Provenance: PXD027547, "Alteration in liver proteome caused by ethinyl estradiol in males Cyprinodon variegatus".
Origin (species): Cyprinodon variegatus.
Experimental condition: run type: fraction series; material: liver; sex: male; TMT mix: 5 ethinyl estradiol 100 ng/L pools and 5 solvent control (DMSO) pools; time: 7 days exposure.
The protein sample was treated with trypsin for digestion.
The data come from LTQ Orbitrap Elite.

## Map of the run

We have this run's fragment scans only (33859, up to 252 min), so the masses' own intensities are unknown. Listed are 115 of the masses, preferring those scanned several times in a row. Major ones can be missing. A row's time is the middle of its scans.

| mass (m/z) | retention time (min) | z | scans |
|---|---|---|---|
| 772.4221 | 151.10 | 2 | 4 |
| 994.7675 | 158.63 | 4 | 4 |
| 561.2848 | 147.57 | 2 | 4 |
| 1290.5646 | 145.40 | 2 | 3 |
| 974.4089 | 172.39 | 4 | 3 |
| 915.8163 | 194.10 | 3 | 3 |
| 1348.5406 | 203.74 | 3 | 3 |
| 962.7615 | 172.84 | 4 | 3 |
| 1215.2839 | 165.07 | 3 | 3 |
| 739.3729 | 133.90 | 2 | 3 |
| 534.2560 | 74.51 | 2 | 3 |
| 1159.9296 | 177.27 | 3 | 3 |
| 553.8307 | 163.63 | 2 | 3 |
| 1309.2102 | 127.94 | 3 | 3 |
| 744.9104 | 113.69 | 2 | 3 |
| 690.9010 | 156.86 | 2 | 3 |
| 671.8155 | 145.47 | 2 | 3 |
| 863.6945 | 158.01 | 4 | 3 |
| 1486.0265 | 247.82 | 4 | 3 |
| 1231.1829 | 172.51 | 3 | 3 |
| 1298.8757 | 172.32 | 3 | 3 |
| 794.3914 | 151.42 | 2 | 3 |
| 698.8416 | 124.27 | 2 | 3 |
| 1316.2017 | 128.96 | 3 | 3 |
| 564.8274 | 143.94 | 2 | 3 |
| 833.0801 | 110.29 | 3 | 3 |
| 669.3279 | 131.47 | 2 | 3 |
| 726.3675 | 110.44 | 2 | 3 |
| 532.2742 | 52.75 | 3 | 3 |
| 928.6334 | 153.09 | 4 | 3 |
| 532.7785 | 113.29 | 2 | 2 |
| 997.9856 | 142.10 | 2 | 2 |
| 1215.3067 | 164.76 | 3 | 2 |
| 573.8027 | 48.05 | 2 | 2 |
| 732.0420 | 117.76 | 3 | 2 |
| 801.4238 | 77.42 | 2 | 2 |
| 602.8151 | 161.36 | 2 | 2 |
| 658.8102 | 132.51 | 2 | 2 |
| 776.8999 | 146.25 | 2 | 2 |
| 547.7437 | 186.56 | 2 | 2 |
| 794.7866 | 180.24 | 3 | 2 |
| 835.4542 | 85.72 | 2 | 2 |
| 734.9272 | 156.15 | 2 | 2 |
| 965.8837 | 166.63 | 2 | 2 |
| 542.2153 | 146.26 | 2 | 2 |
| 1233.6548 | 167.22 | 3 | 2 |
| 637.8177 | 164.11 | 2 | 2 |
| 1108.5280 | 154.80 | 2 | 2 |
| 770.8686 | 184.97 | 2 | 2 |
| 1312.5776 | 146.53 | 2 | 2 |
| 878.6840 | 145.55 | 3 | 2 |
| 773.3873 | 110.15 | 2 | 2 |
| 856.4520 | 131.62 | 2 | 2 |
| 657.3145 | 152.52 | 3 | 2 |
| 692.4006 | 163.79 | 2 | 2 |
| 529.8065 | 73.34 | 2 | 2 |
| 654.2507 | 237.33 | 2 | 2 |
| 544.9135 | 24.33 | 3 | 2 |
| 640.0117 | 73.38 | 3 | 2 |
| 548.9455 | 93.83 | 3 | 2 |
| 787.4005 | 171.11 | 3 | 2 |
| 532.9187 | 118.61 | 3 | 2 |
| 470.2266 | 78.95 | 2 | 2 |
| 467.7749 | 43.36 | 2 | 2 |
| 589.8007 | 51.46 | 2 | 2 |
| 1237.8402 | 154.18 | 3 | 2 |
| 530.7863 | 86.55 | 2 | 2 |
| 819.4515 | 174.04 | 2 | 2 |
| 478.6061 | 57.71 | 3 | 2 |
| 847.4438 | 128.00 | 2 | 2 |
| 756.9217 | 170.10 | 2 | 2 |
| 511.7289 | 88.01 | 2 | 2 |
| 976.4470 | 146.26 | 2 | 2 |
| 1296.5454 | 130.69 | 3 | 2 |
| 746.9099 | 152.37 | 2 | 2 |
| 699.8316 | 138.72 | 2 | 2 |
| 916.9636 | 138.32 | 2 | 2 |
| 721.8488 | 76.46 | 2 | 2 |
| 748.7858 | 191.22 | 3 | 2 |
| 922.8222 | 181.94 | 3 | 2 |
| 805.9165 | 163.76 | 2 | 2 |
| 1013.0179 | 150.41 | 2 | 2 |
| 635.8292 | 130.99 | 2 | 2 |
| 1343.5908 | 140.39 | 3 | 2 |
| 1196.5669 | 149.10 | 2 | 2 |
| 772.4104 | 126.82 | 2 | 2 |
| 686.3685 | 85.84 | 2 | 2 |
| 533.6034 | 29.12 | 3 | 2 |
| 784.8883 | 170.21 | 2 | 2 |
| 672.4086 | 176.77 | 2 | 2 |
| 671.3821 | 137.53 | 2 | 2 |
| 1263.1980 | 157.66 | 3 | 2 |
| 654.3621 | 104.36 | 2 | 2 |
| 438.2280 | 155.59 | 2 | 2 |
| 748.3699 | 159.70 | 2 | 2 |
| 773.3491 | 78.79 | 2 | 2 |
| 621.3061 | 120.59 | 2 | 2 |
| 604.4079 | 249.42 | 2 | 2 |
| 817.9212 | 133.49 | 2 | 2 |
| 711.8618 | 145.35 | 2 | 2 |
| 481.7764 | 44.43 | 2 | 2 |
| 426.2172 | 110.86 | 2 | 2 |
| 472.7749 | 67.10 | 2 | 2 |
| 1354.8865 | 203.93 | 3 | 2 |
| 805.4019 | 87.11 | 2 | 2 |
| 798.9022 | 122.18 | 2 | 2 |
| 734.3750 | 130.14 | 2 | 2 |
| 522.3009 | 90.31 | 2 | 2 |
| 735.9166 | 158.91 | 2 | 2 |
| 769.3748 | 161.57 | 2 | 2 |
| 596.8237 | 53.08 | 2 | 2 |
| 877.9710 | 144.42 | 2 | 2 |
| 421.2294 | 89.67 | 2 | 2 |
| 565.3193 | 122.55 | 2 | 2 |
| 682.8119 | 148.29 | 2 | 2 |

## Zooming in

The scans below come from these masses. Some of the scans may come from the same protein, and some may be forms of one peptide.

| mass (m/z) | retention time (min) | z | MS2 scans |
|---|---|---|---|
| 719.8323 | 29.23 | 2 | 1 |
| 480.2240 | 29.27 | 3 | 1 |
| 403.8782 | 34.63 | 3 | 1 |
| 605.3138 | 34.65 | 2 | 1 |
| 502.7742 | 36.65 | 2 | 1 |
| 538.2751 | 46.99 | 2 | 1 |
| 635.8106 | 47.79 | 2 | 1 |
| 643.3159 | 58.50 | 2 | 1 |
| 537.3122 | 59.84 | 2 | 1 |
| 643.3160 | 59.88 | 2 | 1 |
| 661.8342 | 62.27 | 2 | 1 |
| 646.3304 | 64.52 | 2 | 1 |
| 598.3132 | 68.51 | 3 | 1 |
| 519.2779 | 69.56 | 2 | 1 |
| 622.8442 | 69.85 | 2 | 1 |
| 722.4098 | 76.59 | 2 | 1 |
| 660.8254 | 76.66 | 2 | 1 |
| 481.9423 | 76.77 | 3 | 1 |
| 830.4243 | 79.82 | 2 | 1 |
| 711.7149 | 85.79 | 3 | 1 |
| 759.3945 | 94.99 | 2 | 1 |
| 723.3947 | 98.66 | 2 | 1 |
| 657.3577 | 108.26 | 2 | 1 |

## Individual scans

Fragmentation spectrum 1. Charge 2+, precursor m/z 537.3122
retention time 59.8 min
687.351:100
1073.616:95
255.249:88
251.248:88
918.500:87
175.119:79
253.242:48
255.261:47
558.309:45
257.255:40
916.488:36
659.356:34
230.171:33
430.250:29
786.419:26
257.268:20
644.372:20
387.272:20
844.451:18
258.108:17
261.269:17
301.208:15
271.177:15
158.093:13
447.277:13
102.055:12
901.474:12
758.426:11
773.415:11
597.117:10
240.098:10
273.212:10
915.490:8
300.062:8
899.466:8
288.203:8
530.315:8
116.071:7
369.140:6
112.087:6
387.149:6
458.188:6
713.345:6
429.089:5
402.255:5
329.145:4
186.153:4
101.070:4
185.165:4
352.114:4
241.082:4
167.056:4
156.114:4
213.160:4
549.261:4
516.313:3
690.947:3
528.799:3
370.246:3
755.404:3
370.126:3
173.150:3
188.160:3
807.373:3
Potential peptides:
  (+229.16)-AEQEVLR - 0.95
Protein: Fatty-acid amide hydrolase 1 (A0A3Q2CBK4)
Peaks accounted for: 175.119 is y1 | 288.203 is y2 | 387.272 is y3 | 516.313 is y4 | 644.372 is y5 | 773.415 is y6 | 301.208 is b1 | 430.250 is b2 | 558.309 is b3 | 687.351 is b4 | 786.419 is b5 | 158.093 is y1-NH3 | 271.177 is y2-NH3 | 370.246 is y3-NH3 | 755.404 is y6-H2O | 273.212 is a1 | 402.255 is a2 | 530.315 is a3 | 659.356 is a4 | 758.426 is a5 | 528.799 is precursor-NH3²⁺ | 1073.616 is precursor | 369.140 is int. EQE-H2O | 387.149 is int. EQE | 101.070 is imm(Q) | 102.055 is imm(E) | 112.087 is imm(R-NH3) | 230.171 is cleaved tag

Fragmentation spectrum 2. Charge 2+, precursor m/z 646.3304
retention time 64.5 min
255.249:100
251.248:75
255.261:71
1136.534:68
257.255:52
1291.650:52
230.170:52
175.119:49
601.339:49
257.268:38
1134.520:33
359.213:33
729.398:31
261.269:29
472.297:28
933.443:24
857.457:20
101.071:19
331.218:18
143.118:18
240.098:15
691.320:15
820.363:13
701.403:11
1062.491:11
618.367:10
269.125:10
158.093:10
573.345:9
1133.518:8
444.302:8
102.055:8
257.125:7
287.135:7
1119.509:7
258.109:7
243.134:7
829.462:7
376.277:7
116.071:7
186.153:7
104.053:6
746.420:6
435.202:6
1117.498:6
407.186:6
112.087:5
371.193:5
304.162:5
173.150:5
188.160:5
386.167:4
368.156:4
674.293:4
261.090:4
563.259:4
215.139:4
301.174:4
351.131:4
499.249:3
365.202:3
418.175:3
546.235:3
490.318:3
Potential peptides:
  (+229.16)-EIEQQMER - 0.99
Protein: carnitine O-palmitoyltransferase (A0A3Q2D2D2)
Peaks accounted for: 175.119 is y1 | 304.162 is y2 | 435.202 is y3 | 563.259 is y4 | 691.320 is y5 | 820.363 is y6 | 933.443 is y7 | 359.213 is b1 | 472.297 is b2 | 601.339 is b3 | 729.398 is b4 | 857.457 is b5 | 158.093 is y1-NH3 | 287.135 is y2-NH3 | 418.175 is y3-NH3 | 546.235 is y4-NH3 | 674.293 is y5-NH3 | 331.218 is a1 | 444.302 is a2 | 573.345 is a3 | 701.403 is a4 | 829.462 is a5 | 1291.650 is precursor | 368.156 is int. EQQ-H2O | 371.193 is int. IEQ | 386.167 is int. EQQ | 499.249 is int. IEQQ | 101.071 is imm(Q) | 102.055 is imm(E) | 104.053 is imm(M) | 112.087 is imm(R-NH3) | 230.170 is cleaved tag

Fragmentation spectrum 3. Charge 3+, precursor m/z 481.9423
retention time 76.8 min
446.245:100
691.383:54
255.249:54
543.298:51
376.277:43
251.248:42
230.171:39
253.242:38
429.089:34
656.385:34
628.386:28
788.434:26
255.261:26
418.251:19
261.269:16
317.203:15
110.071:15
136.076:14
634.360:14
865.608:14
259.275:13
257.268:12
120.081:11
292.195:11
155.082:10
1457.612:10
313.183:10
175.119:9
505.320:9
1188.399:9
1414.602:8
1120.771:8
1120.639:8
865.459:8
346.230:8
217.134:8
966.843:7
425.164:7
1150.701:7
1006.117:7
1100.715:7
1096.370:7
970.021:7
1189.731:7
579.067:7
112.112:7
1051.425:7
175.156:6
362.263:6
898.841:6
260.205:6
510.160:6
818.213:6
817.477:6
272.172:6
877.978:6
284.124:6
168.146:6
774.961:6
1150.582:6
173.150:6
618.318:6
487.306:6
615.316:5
Potential peptides:
  (+229.16)-SEPLPGEEK(+229.16) - 0.99
Protein: carnitine O-palmitoyltransferase (A0A3Q2D2D2)
Peaks accounted for: 376.277 is y1 | 505.320 is y2 | 634.360 is y3 | 691.383 is y4 | 788.434 is y5 | 317.203 is b1 | 446.245 is b2 | 543.298 is b3 | 656.385 is b4 | 487.306 is y2-H2O | 418.251 is a2 | 628.386 is a4 | 284.124 is int. PGE | 230.171 is cleaved tag

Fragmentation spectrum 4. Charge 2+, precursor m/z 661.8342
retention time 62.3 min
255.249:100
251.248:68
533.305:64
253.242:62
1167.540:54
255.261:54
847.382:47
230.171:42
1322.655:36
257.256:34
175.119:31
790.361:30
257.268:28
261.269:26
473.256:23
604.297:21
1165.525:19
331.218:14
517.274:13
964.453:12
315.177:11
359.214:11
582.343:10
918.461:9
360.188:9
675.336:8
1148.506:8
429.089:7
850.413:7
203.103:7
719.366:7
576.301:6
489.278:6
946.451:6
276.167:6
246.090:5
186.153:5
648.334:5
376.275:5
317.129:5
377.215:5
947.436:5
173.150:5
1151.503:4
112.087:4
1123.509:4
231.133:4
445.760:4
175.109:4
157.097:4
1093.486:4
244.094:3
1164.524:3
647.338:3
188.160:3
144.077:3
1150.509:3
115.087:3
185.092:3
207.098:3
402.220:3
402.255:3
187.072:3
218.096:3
Potential peptides:
  (+229.16)-ENMADGVTTR - 0.99
Protein: Protein kinase C (A0A3Q2D0P9)
Peaks accounted for: 175.119 is y1 | 276.167 is y2 | 377.215 is y3 | 533.305 is y5 | 648.334 is y6 | 719.366 is y7 | 360.188 is y7²⁺ | 850.413 is y8 | 964.453 is y9 | 359.214 is b1 | 473.256 is b2 | 604.297 is b3 | 675.336 is b4 | 790.361 is b5 | 847.382 is b6 | 946.451 is b7 | 331.218 is a1 | 576.301 is a3 | 647.338 is a4 | 918.461 is a7 | 1322.655 is precursor | 244.094 is int. ADG | 317.129 is int. NMA | 112.087 is imm(R-NH3) | 230.171 is cleaved tag

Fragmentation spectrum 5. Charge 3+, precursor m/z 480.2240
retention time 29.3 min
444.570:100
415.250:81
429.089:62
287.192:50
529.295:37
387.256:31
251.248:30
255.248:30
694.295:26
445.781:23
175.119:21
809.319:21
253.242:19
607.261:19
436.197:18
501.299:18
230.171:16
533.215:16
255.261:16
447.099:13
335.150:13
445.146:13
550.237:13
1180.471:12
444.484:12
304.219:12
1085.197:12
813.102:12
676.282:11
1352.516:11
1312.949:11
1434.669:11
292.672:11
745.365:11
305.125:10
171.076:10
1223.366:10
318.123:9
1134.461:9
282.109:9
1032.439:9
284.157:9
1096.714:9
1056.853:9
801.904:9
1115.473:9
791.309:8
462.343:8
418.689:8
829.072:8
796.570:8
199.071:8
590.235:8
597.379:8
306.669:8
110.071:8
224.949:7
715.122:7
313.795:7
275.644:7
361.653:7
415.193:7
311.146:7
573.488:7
Potential peptides:
  (+229.16)-GQNTDSGNTC(+57.02)R - 0.99
Protein: Xaa-Pro dipeptidase (A0A3Q2CCY3)
Peaks accounted for: 175.119 is y1 | 335.150 is y2 | 436.197 is y3 | 550.237 is y4 | 607.261 is y5 | 694.295 is y6 | 809.319 is y7 | 287.192 is b1 | 415.250 is b2 | 529.295 is b3 | 745.365 is b5 | 318.123 is y2-NH3 | 533.215 is y4-NH3 | 590.235 is y5-NH3 | 676.282 is y6-H2O | 791.309 is y7-H2O | 1134.461 is y10-H2O | 387.256 is a2 | 501.299 is a3 | 230.171 is cleaved tag

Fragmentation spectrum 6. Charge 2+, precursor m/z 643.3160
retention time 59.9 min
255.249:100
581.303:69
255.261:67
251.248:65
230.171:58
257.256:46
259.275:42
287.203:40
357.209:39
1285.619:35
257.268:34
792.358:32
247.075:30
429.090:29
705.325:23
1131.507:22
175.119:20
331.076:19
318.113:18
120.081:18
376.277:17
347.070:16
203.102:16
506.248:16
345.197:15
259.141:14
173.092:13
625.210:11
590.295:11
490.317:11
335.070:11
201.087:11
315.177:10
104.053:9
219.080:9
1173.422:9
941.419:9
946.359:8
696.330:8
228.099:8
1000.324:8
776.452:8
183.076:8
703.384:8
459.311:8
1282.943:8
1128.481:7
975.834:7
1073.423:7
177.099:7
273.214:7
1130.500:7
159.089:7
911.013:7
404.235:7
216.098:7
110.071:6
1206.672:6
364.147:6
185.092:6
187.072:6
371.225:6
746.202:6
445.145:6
Potential peptides:
  (+229.16)-DSTGN(+0.98)SFATR - 0.99
Protein: 40S ribosomal protein S4 (A0A3Q2CY09)
Peaks accounted for: 175.119 is y1 | 581.303 is y5 | 696.330 is y6 | 941.419 is y9 | 345.197 is b1 | 590.295 is b4 | 705.325 is b5 | 792.358 is b6 | 259.141 is y2-NH3 | 404.235 is a2 | 1285.619 is precursor | 120.081 is imm(F) | 230.171 is cleaved tag

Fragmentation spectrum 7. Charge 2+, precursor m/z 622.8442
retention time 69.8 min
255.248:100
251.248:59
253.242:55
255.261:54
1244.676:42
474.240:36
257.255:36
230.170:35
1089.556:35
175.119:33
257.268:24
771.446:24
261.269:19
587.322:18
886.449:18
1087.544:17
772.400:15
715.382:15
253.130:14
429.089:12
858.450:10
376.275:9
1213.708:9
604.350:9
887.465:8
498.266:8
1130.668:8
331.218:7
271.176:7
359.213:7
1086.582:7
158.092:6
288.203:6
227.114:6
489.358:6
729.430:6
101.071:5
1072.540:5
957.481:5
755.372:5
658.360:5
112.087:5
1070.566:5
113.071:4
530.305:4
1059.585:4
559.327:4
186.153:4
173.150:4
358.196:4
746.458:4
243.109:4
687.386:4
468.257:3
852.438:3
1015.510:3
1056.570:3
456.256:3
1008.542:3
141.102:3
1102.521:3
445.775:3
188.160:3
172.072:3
Potential peptides:
  (+229.16)-EDLQGNALR - 0.99
Protein: Ethanolamine-phosphate phospho-lyase (A0A3Q2GM32)
Peaks accounted for: 175.119 is y1 | 288.203 is y2 | 530.305 is y5 | 658.360 is y6 | 771.446 is y7 | 359.213 is b1 | 474.240 is b2 | 587.322 is b3 | 715.382 is b4 | 772.400 is b5 | 886.449 is b6 | 957.481 is b7 | 1070.566 is b8 | 158.092 is y1-NH3 | 271.176 is y2-NH3 | 456.256 is y4-NH3 | 755.372 is b5-NH3 | 331.218 is a1 | 559.327 is a3 | 687.386 is a4 | 858.450 is a6 | 1244.676 is precursor | 243.109 is int. GNA | 101.071 is imm(Q) | 112.087 is imm(R-NH3) | 230.170 is cleaved tag

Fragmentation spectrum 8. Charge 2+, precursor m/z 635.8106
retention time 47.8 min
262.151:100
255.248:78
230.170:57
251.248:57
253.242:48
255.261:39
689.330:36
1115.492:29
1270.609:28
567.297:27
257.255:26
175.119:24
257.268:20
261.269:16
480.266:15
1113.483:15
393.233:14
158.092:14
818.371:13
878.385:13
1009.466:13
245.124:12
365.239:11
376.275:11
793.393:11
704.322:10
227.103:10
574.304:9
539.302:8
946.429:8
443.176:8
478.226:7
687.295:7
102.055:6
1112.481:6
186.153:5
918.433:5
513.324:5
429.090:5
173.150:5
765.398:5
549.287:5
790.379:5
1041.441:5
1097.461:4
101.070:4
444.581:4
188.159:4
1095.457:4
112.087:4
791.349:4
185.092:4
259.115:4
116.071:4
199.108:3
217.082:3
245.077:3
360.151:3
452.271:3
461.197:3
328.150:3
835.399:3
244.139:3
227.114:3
Potential peptides:
  (+229.16)-YSSPETDSR - 0.99
Protein: carnitine O-palmitoyltransferase (A0A3Q2D2D2)
Peaks accounted for: 175.119 is y1 | 262.151 is y2 | 478.226 is y4 | 704.322 is y6 | 791.349 is y7 | 878.385 is y8 | 393.233 is b1 | 480.266 is b2 | 567.297 is b3 | 793.393 is b5 | 1009.466 is b7 | 158.092 is y1-NH3 | 244.139 is y2-H2O | 245.124 is y2-NH3 | 360.151 is y3-NH3 | 461.197 is y4-NH3 | 687.295 is y6-NH3 | 549.287 is b3-H2O | 365.239 is a1 | 452.271 is a2 | 539.302 is a3 | 765.398 is a5 | 1270.609 is precursor | 328.150 is int. PET | 443.176 is int. PETD | 102.055 is imm(E) | 112.087 is imm(R-NH3) | 230.170 is cleaved tag

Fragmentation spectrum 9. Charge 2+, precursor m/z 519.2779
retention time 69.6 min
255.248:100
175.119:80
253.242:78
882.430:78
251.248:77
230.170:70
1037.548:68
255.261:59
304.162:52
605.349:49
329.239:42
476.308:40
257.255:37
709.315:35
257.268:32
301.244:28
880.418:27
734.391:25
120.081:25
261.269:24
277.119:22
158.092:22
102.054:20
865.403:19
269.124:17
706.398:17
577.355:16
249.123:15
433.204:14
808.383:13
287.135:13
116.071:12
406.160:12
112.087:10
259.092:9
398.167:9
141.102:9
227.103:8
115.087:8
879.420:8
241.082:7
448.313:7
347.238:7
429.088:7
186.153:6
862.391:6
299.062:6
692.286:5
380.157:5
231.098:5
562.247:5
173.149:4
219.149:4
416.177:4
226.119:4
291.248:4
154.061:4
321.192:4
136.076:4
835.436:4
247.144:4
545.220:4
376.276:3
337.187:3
Potential peptides: unassigned

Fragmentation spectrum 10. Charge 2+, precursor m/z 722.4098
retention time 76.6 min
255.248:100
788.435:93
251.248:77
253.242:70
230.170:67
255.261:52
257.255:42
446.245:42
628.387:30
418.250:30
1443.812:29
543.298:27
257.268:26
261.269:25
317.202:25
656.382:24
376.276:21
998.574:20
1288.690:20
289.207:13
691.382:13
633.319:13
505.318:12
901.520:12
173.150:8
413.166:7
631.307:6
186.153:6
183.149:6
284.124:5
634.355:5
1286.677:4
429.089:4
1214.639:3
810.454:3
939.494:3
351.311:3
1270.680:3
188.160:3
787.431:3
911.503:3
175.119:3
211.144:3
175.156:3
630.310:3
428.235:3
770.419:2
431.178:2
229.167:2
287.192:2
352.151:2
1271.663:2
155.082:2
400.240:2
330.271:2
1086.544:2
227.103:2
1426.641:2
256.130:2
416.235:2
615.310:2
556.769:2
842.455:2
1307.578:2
The same neutral mass as scan 3, in a different charge state and at about the same time. The peaks in common include that scan's b2, b3, b4, y1, y2, y3, y4 and y5.
Potential peptides:
  (+229.16)-SEPLPGEEK(+229.16) - 0.99
Protein: carnitine O-palmitoyltransferase (A0A3Q2D2D2)
Peaks accounted for: 376.276 is y1 | 505.318 is y2 | 634.355 is y3 | 691.382 is y4 | 788.435 is y5 | 901.520 is y6 | 998.574 is y7 | 317.202 is b1 | 446.245 is b2 | 543.298 is b3 | 656.382 is b4 | 810.454 is b6 | 939.494 is b7 | 770.419 is y5-H2O | 428.235 is b2-H2O | 289.207 is a1 | 418.250 is a2 | 628.387 is a4 | 911.503 is a7 | 1443.812 is precursor | 284.124 is int. PGE | 413.166 is int. PGEE | 230.170 is cleaved tag

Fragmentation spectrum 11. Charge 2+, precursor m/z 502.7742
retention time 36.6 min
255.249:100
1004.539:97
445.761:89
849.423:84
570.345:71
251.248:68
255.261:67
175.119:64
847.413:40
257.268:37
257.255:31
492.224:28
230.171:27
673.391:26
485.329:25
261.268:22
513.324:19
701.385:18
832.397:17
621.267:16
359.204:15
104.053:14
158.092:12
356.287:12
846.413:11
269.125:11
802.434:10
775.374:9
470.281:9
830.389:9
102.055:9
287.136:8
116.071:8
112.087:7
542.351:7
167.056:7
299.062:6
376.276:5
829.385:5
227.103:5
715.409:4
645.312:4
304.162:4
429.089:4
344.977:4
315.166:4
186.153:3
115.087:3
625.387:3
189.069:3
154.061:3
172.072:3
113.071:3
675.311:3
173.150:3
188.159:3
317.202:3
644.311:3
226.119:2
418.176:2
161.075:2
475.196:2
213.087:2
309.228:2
Potential peptides:
  (+229.16)-SPVGMER - 0.65
  anything else - 0.35
Protein: GTPase IMAP family member 8-like (A0A3Q2EDG1), if the peptide is right
Peaks accounted for: 175.119 is y1 | 304.162 is y2 | 492.224 is y4 | 317.202 is b1 | 513.324 is b3 | 570.345 is b4 | 701.385 is b5 | 158.092 is y1-NH3 | 287.136 is y2-NH3 | 418.176 is y3-NH3 | 475.196 is y4-NH3 | 485.329 is a3 | 542.351 is a4 | 673.391 is a5 | 1004.539 is precursor | 102.055 is imm(E) | 104.053 is imm(M) | 112.087 is imm(R-NH3) | 230.171 is cleaved tag

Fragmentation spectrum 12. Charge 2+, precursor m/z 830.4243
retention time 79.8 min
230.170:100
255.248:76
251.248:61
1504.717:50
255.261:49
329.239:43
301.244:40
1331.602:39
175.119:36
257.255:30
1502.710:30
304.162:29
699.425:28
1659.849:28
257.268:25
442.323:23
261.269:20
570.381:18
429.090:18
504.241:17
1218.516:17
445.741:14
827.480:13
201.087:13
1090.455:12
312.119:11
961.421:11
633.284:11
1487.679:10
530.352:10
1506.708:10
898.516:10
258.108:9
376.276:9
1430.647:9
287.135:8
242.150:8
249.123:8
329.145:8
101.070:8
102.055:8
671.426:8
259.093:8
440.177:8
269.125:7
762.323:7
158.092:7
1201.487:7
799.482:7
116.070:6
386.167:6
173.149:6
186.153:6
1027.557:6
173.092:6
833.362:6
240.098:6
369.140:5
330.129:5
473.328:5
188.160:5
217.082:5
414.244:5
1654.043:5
Potential peptides:
  (+229.16)-VLQEQAEEAEER - 0.99
Protein: Uncharacterized protein (A0A3Q2CAL8)
Peaks accounted for: 175.119 is y1 | 304.162 is y2 | 504.241 is y4 | 633.284 is y5 | 762.323 is y6 | 833.362 is y7 | 961.421 is y8 | 1090.455 is y9 | 1218.516 is y10 | 1331.602 is y11 | 329.239 is b1 | 442.323 is b2 | 570.381 is b3 | 699.425 is b4 | 827.480 is b5 | 898.516 is b6 | 1027.557 is b7 | 158.092 is y1-NH3 | 287.135 is y2-NH3 | 1201.487 is y10-NH3 | 301.244 is a1 | 671.426 is a4 | 799.482 is a5 | 312.119 is int. AEE-H2O | 329.145 is int. EQA | 330.129 is int. AEE | 386.167 is int. QEQ | 101.070 is imm(Q) | 102.055 is imm(E) | 230.170 is cleaved tag

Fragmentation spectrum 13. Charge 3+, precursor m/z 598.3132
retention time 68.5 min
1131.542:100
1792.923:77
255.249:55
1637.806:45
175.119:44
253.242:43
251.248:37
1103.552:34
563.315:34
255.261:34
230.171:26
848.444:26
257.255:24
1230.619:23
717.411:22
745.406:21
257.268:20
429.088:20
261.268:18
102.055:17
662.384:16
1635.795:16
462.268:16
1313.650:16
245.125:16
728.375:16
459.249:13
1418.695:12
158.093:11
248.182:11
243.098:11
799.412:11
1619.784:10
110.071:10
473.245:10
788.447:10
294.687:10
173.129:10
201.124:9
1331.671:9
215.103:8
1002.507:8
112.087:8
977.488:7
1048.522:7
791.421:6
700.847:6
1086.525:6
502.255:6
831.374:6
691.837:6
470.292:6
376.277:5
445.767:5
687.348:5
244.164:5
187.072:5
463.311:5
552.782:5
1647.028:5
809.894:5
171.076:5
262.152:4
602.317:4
Potential peptides:
  (+229.16)-TREEAEGEVTSLSR - 0.99
Protein: Uncharacterized protein (A0A3Q2CAL8)
Peaks accounted for: 175.119 is y1 | 262.152 is y2 | 462.268 is y4 | 563.315 is y5 | 662.384 is y6 | 791.421 is y7 | 848.444 is y8 | 977.488 is y9 | 1048.522 is y10 | 244.164 is b2²⁺ | 745.406 is b4 | 473.245 is b6²⁺ | 1002.507 is b7 | 1131.542 is b8 | 1230.619 is b9 | 1331.671 is b10 | 1418.695 is b11 | 158.093 is y1-NH3 | 245.125 is y2-NH3 | 470.292 is b2-NH3 | 728.375 is b4-NH3 | 799.412 is b5-NH3 | 1313.650 is b10-H2O | 700.847 is b11-H2O²⁺ | 717.411 is a4 | 1103.552 is a8 | 1792.923 is precursor | 102.055 is imm(E) | 112.087 is imm(R-NH3) | 230.171 is cleaved tag

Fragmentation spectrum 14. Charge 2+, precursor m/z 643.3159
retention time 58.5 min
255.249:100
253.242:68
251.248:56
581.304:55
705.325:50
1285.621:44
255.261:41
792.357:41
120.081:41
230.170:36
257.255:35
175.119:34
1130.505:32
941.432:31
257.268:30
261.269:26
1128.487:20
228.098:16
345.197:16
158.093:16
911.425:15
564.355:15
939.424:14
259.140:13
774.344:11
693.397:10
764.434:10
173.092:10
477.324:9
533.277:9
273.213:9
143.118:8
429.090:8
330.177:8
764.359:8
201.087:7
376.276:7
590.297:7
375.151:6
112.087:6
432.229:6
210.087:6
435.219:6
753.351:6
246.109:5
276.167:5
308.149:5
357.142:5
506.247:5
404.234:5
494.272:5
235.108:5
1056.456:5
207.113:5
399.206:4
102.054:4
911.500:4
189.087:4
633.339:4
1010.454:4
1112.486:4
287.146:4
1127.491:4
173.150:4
The same precursor as scan 6. Recurring here: that scan's b1, b4, b5, b6, y1, y5 and y9.
Potential peptides:
  (+229.16)-DSTGN(+0.98)SFATR - 0.99
Protein: 40S ribosomal protein S4 (A0A3Q2CY09)
Peaks accounted for: 175.119 is y1 | 276.167 is y2 | 494.272 is y4 | 581.304 is y5 | 753.351 is y7 | 941.432 is y9 | 345.197 is b1 | 432.229 is b2 | 533.277 is b3 | 590.297 is b4 | 705.325 is b5 | 792.357 is b6 | 939.424 is b7 | 1010.454 is b8 | 158.093 is y1-NH3 | 259.140 is y2-NH3 | 330.177 is y3-NH3 | 774.344 is b6-H2O | 404.234 is a2 | 764.359 is a6 | 911.425 is a7 | 1285.621 is precursor | 228.098 is int. STG-H2O | 246.109 is int. STG | 112.087 is imm(R-NH3) | 120.081 is imm(F) | 230.170 is cleaved tag

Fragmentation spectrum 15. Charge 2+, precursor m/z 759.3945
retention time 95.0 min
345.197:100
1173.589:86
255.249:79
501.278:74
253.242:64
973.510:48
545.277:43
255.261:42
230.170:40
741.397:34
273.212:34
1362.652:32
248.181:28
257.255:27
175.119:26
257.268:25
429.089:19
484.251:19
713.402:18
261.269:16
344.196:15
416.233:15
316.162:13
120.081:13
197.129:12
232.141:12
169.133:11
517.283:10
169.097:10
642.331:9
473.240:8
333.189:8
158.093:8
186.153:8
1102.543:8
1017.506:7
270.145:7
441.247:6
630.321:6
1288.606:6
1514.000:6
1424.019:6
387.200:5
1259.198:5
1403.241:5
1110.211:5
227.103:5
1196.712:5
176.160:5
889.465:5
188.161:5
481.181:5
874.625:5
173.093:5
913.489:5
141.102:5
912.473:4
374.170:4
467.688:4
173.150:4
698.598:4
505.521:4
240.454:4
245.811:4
Potential peptides:
  (+229.16)-N(+0.98)AEPVFEPATGR - 0.99
Protein: Aldehyde dehydrogenase 9 family, member A1a, tandem duplicate 2 (A0A3Q2CWT6)
Peaks accounted for: 175.119 is y1 | 232.141 is y2 | 333.189 is y3 | 501.278 is y5 | 630.321 is y6 | 973.510 is y9 | 1102.543 is y10 | 1173.589 is y11 | 345.197 is b1 | 416.233 is b2 | 545.277 is b3 | 642.331 is b4 | 741.397 is b5 | 1017.506 is b7 | 158.093 is y1-NH3 | 316.162 is y3-NH3 | 387.200 is y4-NH3 | 484.251 is y5-NH3 | 517.283 is a3 | 713.402 is a5 | 141.102 is int. PA-CO | 169.097 is int. PA | 169.133 is int. PV-CO | 173.093 is int. AT | 197.129 is int. PV | 227.103 is int. EP | 270.145 is int. PAT | 344.196 is int. PVF | 374.170 is int. FEP | 473.240 is int. EPVF | 120.081 is imm(F) | 230.170 is cleaved tag

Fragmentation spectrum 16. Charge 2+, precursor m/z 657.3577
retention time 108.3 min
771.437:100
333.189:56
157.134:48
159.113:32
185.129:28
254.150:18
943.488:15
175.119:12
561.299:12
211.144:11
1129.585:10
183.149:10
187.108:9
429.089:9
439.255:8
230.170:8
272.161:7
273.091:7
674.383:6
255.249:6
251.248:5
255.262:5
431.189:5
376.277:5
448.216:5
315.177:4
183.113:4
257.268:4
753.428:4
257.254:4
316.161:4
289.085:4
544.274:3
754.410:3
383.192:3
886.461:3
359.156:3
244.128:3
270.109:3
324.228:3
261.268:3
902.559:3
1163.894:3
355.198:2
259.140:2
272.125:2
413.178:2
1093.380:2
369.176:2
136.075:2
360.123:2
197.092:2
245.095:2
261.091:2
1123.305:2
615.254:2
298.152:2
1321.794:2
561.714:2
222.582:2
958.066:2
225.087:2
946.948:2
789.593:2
Potential peptides:
  AISVGDPLLDGTR - 0.99
Protein: Aldehyde dehydrogenase 9 family, member A1a, tandem duplicate 2 (A0A3Q2CWT6)
Peaks accounted for: 175.119 is y1 | 333.189 is y3 | 448.216 is y4 | 561.299 is y5 | 674.383 is y6 | 771.437 is y7 | 886.461 is y8 | 943.488 is y9 | 1129.585 is y11 | 185.129 is b2 | 272.161 is b3 | 259.140 is y2-NH3 | 315.177 is y3-H2O | 316.161 is y3-NH3 | 431.189 is y4-NH3 | 544.274 is y5-NH3 | 754.410 is y7-NH3 | 254.150 is b3-H2O | 157.134 is a2 | 159.113 is int. SV-CO | 183.149 is int. PL-CO | 187.108 is int. SV | 211.144 is int. PL | 244.128 is int. SVG | 270.109 is int. GDP | 272.125 is int. VGD | 324.228 is int. PLL | 359.156 is int. SVGD | 369.176 is int. VGDP | 383.192 is int. GDPL | 439.255 is int. DPLL

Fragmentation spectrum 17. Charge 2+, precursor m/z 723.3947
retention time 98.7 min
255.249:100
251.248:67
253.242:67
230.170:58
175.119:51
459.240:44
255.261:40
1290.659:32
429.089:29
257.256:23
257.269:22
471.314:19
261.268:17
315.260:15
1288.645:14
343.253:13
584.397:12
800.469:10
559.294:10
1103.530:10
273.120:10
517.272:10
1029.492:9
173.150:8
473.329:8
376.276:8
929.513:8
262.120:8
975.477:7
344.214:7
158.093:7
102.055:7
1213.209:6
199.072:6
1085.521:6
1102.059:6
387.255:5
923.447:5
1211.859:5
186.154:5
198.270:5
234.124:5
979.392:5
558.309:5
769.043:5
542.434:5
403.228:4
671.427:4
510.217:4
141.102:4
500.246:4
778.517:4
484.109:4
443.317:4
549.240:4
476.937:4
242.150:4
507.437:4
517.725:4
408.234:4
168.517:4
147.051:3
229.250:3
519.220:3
Potential peptides:
  (+229.16)-LQLSEENLDR - 0.99
Protein: Uncharacterized protein (A0A3Q2CAL8)
Peaks accounted for: 175.119 is y1 | 403.228 is y3 | 517.272 is y4 | 975.477 is y8 | 1103.530 is y9 | 343.253 is b1 | 471.314 is b2 | 584.397 is b3 | 671.427 is b4 | 800.469 is b5 | 929.513 is b6 | 158.093 is y1-NH3 | 273.120 is y2-NH3 | 500.246 is y4-NH3 | 1085.521 is y9-H2O | 315.260 is a1 | 443.317 is a2 | 102.055 is imm(E) | 230.170 is cleaved tag

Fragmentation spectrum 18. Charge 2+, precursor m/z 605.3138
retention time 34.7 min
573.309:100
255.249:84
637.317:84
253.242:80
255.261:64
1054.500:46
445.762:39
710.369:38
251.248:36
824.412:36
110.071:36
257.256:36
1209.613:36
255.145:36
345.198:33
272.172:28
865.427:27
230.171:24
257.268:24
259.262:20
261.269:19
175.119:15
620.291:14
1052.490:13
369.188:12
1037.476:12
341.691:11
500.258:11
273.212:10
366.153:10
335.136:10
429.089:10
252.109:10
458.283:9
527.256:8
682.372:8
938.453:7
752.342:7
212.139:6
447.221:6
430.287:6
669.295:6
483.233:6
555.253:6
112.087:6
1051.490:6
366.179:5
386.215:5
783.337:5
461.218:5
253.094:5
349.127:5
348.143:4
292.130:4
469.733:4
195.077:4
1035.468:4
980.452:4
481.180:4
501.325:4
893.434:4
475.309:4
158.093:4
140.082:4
Potential peptides:
  (+229.16)-DLDHNNPR - 0.99
Protein: Cytochrome P450, family 2, subfamily N, polypeptide 13 (A0A3Q2DN33)
Peaks accounted for: 175.119 is y1 | 272.172 is y2 | 386.215 is y3 | 500.258 is y4 | 637.317 is y5 | 752.342 is y6 | 865.427 is y7 | 345.198 is b1 | 458.283 is b2 | 573.309 is b3 | 710.369 is b4 | 824.412 is b5 | 938.453 is b6 | 469.733 is b6²⁺ | 158.093 is y1-NH3 | 255.145 is y2-NH3 | 369.188 is y3-NH3 | 483.233 is y4-NH3 | 620.291 is y5-NH3 | 461.218 is b6-NH3²⁺ | 430.287 is a2 | 682.372 is a4 | 1209.613 is precursor | 252.109 is int. HN | 253.094 is int. DH | 366.153 is int. HNN | 366.179 is int. LDH | 481.180 is int. DHNN | 110.071 is imm(H) | 112.087 is imm(R-NH3) | 230.171 is cleaved tag

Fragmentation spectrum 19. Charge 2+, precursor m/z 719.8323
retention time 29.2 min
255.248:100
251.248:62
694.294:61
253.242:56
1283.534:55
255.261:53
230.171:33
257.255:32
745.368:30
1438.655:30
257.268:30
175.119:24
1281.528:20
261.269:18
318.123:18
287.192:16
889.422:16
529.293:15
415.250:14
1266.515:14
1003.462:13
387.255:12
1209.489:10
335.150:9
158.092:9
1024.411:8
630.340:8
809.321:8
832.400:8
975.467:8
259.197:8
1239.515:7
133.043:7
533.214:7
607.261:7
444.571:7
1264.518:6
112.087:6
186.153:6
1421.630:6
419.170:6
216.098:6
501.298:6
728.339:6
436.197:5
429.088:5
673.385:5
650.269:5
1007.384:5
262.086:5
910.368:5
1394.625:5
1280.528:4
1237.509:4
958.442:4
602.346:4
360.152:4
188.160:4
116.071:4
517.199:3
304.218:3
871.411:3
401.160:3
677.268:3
Same neutral mass as scan 5, in a different charge state and at about the same time. The peaks in common include that scan's b3, b5, y1, y2, y3, y5, y6 and y7.
Potential peptides:
  (+229.16)-GQNTDSGNTC(+57.02)R - 0.99
Protein: Xaa-Pro dipeptidase (A0A3Q2CCY3)
Peaks accounted for: 175.119 is y1 | 335.150 is y2 | 436.197 is y3 | 607.261 is y5 | 694.294 is y6 | 809.321 is y7 | 910.368 is y8 | 1024.411 is y9 | 287.192 is b1 | 415.250 is b2 | 529.293 is b3 | 630.340 is b4 | 745.368 is b5 | 832.400 is b6 | 889.422 is b7 | 1003.462 is b8 | 158.092 is y1-NH3 | 318.123 is y2-NH3 | 419.170 is y3-NH3 | 533.214 is y4-NH3 | 677.268 is y6-NH3 | 1007.384 is y9-NH3 | 728.339 is b5-NH3 | 871.411 is b7-H2O | 259.197 is a1 | 387.255 is a2 | 501.298 is a3 | 602.346 is a4 | 975.467 is a8 | 1438.655 is precursor | 360.152 is int. SGNT | 112.087 is imm(R-NH3) | 133.043 is imm(C(cam)) | 230.171 is cleaved tag

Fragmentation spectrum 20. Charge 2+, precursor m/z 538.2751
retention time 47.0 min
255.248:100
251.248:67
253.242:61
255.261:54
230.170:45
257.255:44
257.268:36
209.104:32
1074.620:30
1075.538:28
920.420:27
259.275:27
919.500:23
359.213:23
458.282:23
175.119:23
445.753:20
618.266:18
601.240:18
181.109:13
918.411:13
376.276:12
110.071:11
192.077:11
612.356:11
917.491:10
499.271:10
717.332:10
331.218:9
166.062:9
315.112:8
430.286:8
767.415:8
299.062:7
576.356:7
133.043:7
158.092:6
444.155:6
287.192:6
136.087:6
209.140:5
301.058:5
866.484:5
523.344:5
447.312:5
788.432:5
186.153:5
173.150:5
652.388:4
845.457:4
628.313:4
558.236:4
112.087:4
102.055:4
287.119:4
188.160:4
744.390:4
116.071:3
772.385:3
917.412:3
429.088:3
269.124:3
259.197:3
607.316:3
Potential peptides:
  (+229.16)-EVPC(+57.02)GER - 0.45
  (+229.16)-EVPGC(+57.02)ER - 0.15
  anything else - 0.40
More than one peptide fits the precursor and some of the fragments.
Fragments explained for the first candidate: 175.119 is y1 | 618.266 is y5 | 717.332 is y6 | 359.213 is b1 | 458.282 is b2 | 772.385 is b5 | 158.092 is y1-NH3 | 601.240 is y5-NH3 | 331.218 is a1 | 430.286 is a2 | 744.390 is a5 | 1075.538 is precursor | 102.055 is imm(E) | 112.087 is imm(R-NH3) | 133.043 is imm(C(cam)) | 230.170 is cleaved tag

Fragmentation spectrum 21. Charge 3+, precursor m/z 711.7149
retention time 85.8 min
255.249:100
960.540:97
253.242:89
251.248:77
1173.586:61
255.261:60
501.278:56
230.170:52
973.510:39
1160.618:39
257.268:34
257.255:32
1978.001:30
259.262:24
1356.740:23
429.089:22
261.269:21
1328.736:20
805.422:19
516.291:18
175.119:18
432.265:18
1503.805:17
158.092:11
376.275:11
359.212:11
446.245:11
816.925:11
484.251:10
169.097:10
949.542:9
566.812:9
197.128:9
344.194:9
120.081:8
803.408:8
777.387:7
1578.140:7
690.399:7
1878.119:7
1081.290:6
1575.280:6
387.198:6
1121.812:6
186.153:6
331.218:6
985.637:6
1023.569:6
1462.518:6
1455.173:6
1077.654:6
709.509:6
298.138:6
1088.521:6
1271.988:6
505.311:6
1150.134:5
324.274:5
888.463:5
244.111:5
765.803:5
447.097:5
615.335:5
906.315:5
Relative to scan 15, this peptide measures about 615.35 Da heavier. The peaks in common include scan 15's y1, y5, y9 and y11. Moved by the same mass: scan 15's b1 to 960.540 (b4 here), b3 to 1160.618 (b6 here), b5 to 1356.740 (b8 here).
Potential peptides:
  (+229.16)-EEK(+229.16)N(+0.98)AEPVFEPATGR - 0.99
Protein: Aldehyde dehydrogenase 9 family, member A1a, tandem duplicate 2 (A0A3Q2CWT6)
Peaks accounted for: 175.119 is y1 | 501.278 is y5 | 777.387 is y7 | 973.510 is y9 | 1173.586 is y11 | 359.212 is b1 | 960.540 is b4 | 516.291 is b5²⁺ | 1160.618 is b6 | 1356.740 is b8 | 1503.805 is b9 | 816.925 is b10²⁺ | 158.092 is y1-NH3 | 387.198 is y4-NH3 | 484.251 is y5-NH3 | 331.218 is a1 | 1328.736 is a8 | 298.138 is int. AEP | 344.194 is int. PVF | 120.081 is imm(F) | 230.170 is cleaved tag

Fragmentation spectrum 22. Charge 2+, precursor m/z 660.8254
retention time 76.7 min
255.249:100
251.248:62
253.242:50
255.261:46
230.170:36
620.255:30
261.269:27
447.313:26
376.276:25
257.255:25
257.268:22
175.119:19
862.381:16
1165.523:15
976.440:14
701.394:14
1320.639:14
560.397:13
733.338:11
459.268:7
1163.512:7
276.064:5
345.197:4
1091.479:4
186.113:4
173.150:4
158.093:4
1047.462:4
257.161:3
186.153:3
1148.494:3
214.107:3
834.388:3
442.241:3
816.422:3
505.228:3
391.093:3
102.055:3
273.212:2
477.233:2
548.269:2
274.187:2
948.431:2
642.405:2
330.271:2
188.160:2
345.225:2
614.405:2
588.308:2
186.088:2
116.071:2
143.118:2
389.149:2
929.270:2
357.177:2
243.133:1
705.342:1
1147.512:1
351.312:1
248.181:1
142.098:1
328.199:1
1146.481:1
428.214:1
Potential peptides:
  (+229.16)-DC(+57.02)DLENAVR - 0.99
Protein: Aldehyde dehydrogenase 9 family, member A1a, tandem duplicate 2 (A0A3Q2CWT6)
Peaks accounted for: 175.119 is y1 | 274.187 is y2 | 345.225 is y3 | 459.268 is y4 | 588.308 is y5 | 701.394 is y6 | 816.422 is y7 | 345.197 is b1 | 505.228 is b2 | 620.255 is b3 | 733.338 is b4 | 862.381 is b5 | 1047.462 is b7 | 158.093 is y1-NH3 | 257.161 is y2-NH3 | 328.199 is y3-NH3 | 442.241 is y4-NH3 | 477.233 is a2 | 705.342 is a4 | 834.388 is a5 | 1320.639 is precursor | 357.177 is int. LEN | 389.149 is int. C(+57.02)DL | 428.214 is int. LENA | 102.055 is imm(E) | 230.170 is cleaved tag

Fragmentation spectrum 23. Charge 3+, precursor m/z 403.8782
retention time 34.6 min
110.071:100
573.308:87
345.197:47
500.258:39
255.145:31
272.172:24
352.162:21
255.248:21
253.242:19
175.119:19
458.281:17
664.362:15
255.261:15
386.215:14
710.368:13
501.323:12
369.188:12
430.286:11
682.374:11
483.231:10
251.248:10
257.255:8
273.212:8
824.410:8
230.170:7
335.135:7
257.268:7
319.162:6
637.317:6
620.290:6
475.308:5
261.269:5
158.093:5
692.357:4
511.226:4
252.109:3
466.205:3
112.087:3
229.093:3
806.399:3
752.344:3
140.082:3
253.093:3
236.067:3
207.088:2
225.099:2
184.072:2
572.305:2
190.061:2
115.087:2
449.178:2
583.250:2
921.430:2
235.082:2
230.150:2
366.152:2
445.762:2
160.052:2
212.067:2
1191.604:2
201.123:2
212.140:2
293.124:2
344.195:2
Same neutral mass as scan 18, at another charge and at about the same time. Recurring here: scan 18's b4, b5, y1, y2, y3, y4, y5 and y6.
Potential peptides:
  (+229.16)-DLDHNNPR - 0.99
Protein: Cytochrome P450, family 2, subfamily N, polypeptide 13 (A0A3Q2DN33)
Peaks accounted for: 175.119 is y1 | 272.172 is y2 | 386.215 is y3 | 500.258 is y4 | 637.317 is y5 | 319.162 is y5²⁺ | 752.344 is y6 | 345.197 is b1 | 458.281 is b2 | 573.308 is b3 | 710.368 is b4 | 824.410 is b5 | 158.093 is y1-NH3 | 255.145 is y2-NH3 | 369.188 is y3-NH3 | 483.231 is y4-NH3 | 620.290 is y5-NH3 | 692.357 is b4-H2O | 806.399 is b5-H2O | 921.430 is b6-NH3 | 430.286 is a2 | 682.374 is a4 | 225.099 is int. DH-CO | 229.093 is int. NN | 252.109 is int. HN | 253.093 is int. DH | 366.152 is int. HNN | 110.071 is imm(H) | 112.087 is imm(R-NH3) | 230.170 is cleaved tag

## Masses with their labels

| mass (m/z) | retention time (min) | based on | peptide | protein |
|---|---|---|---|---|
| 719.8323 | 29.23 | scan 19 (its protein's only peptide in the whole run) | (+229.16)-GQNTDSGNTC(+57.02)R | Xaa-Pro dipeptidase (A0A3Q2CCY3) (rests on one peptide) |
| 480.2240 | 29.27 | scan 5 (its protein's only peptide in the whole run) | (+229.16)-GQNTDSGNTC(+57.02)R | Xaa-Pro dipeptidase (A0A3Q2CCY3) (rests on one peptide) |
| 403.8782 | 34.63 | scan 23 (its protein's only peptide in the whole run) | (+229.16)-DLDHNNPR | Cytochrome P450, family 2, subfamily N, polypeptide 13 (A0A3Q2DN33) (rests on one peptide) |
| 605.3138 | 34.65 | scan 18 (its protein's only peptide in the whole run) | (+229.16)-DLDHNNPR | Cytochrome P450, family 2, subfamily N, polypeptide 13 (A0A3Q2DN33) (rests on one peptide) |
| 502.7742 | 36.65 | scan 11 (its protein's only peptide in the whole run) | (+229.16)-SPVGMER (uncertain) | GTPase IMAP family member 8-like (A0A3Q2EDG1), if the peptide is right (rests on one peptide) |
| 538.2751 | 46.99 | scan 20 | (+229.16)-EVPC(+57.02)GER (only a guess) | - |
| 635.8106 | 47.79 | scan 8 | (+229.16)-YSSPETDSR | carnitine O-palmitoyltransferase (A0A3Q2D2D2) |
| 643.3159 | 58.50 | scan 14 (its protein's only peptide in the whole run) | (+229.16)-DSTGN(+0.98)SFATR | 40S ribosomal protein S4 (A0A3Q2CY09) (rests on one peptide) |
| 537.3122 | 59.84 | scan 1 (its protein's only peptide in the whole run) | (+229.16)-AEQEVLR | Fatty-acid amide hydrolase 1 (A0A3Q2CBK4) (rests on one peptide) |
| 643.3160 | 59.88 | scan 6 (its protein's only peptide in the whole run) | (+229.16)-DSTGN(+0.98)SFATR | 40S ribosomal protein S4 (A0A3Q2CY09) (rests on one peptide) |
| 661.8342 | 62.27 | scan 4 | (+229.16)-ENMADGVTTR | Protein kinase C (A0A3Q2D0P9) |
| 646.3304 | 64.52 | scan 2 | (+229.16)-EIEQQMER | carnitine O-palmitoyltransferase (A0A3Q2D2D2) |
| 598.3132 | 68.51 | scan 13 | (+229.16)-TREEAEGEVTSLSR | Uncharacterized protein (A0A3Q2CAL8) |
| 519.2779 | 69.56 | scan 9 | unassigned | - |
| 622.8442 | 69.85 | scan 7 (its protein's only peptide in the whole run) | (+229.16)-EDLQGNALR | Ethanolamine-phosphate phospho-lyase (A0A3Q2GM32) (rests on one peptide) |
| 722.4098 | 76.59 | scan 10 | (+229.16)-SEPLPGEEK(+229.16) | carnitine O-palmitoyltransferase (A0A3Q2D2D2) |
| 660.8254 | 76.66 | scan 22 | (+229.16)-DC(+57.02)DLENAVR | Aldehyde dehydrogenase 9 family, member A1a, tandem duplicate 2 (A0A3Q2CWT6) |
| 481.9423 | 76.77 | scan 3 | (+229.16)-SEPLPGEEK(+229.16) | carnitine O-palmitoyltransferase (A0A3Q2D2D2) |
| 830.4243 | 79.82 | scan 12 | (+229.16)-VLQEQAEEAEER | Uncharacterized protein (A0A3Q2CAL8) |
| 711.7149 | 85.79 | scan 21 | (+229.16)-EEK(+229.16)N(+0.98)AEPVFEPATGR | Aldehyde dehydrogenase 9 family, member A1a, tandem duplicate 2 (A0A3Q2CWT6) |
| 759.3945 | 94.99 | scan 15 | (+229.16)-N(+0.98)AEPVFEPATGR | Aldehyde dehydrogenase 9 family, member A1a, tandem duplicate 2 (A0A3Q2CWT6) |
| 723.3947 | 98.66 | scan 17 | (+229.16)-LQLSEENLDR | Uncharacterized protein (A0A3Q2CAL8) |
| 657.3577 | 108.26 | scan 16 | AISVGDPLLDGTR | Aldehyde dehydrogenase 9 family, member A1a, tandem duplicate 2 (A0A3Q2CWT6) |

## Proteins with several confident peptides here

- Scans 2, 3, 8 and 10: 3 peptides of carnitine O-palmitoyltransferase (A0A3Q2D2D2). These scans cover residues 358-365, 371-379 and 738-746 of its 771 residues.
- Scans 12, 13 and 17: 3 peptides of Uncharacterized protein (A0A3Q2CAL8). These scans cover residues 17-28, 42-55 and 57-66 of its 105 residues.
- Scans 15, 16, 21 and 22: 4 peptides of Aldehyde dehydrogenase 9 family, member A1a, tandem duplicate 2 (A0A3Q2CWT6). These scans cover residues 35-49, 277-285 and 325-337 of its 505 residues.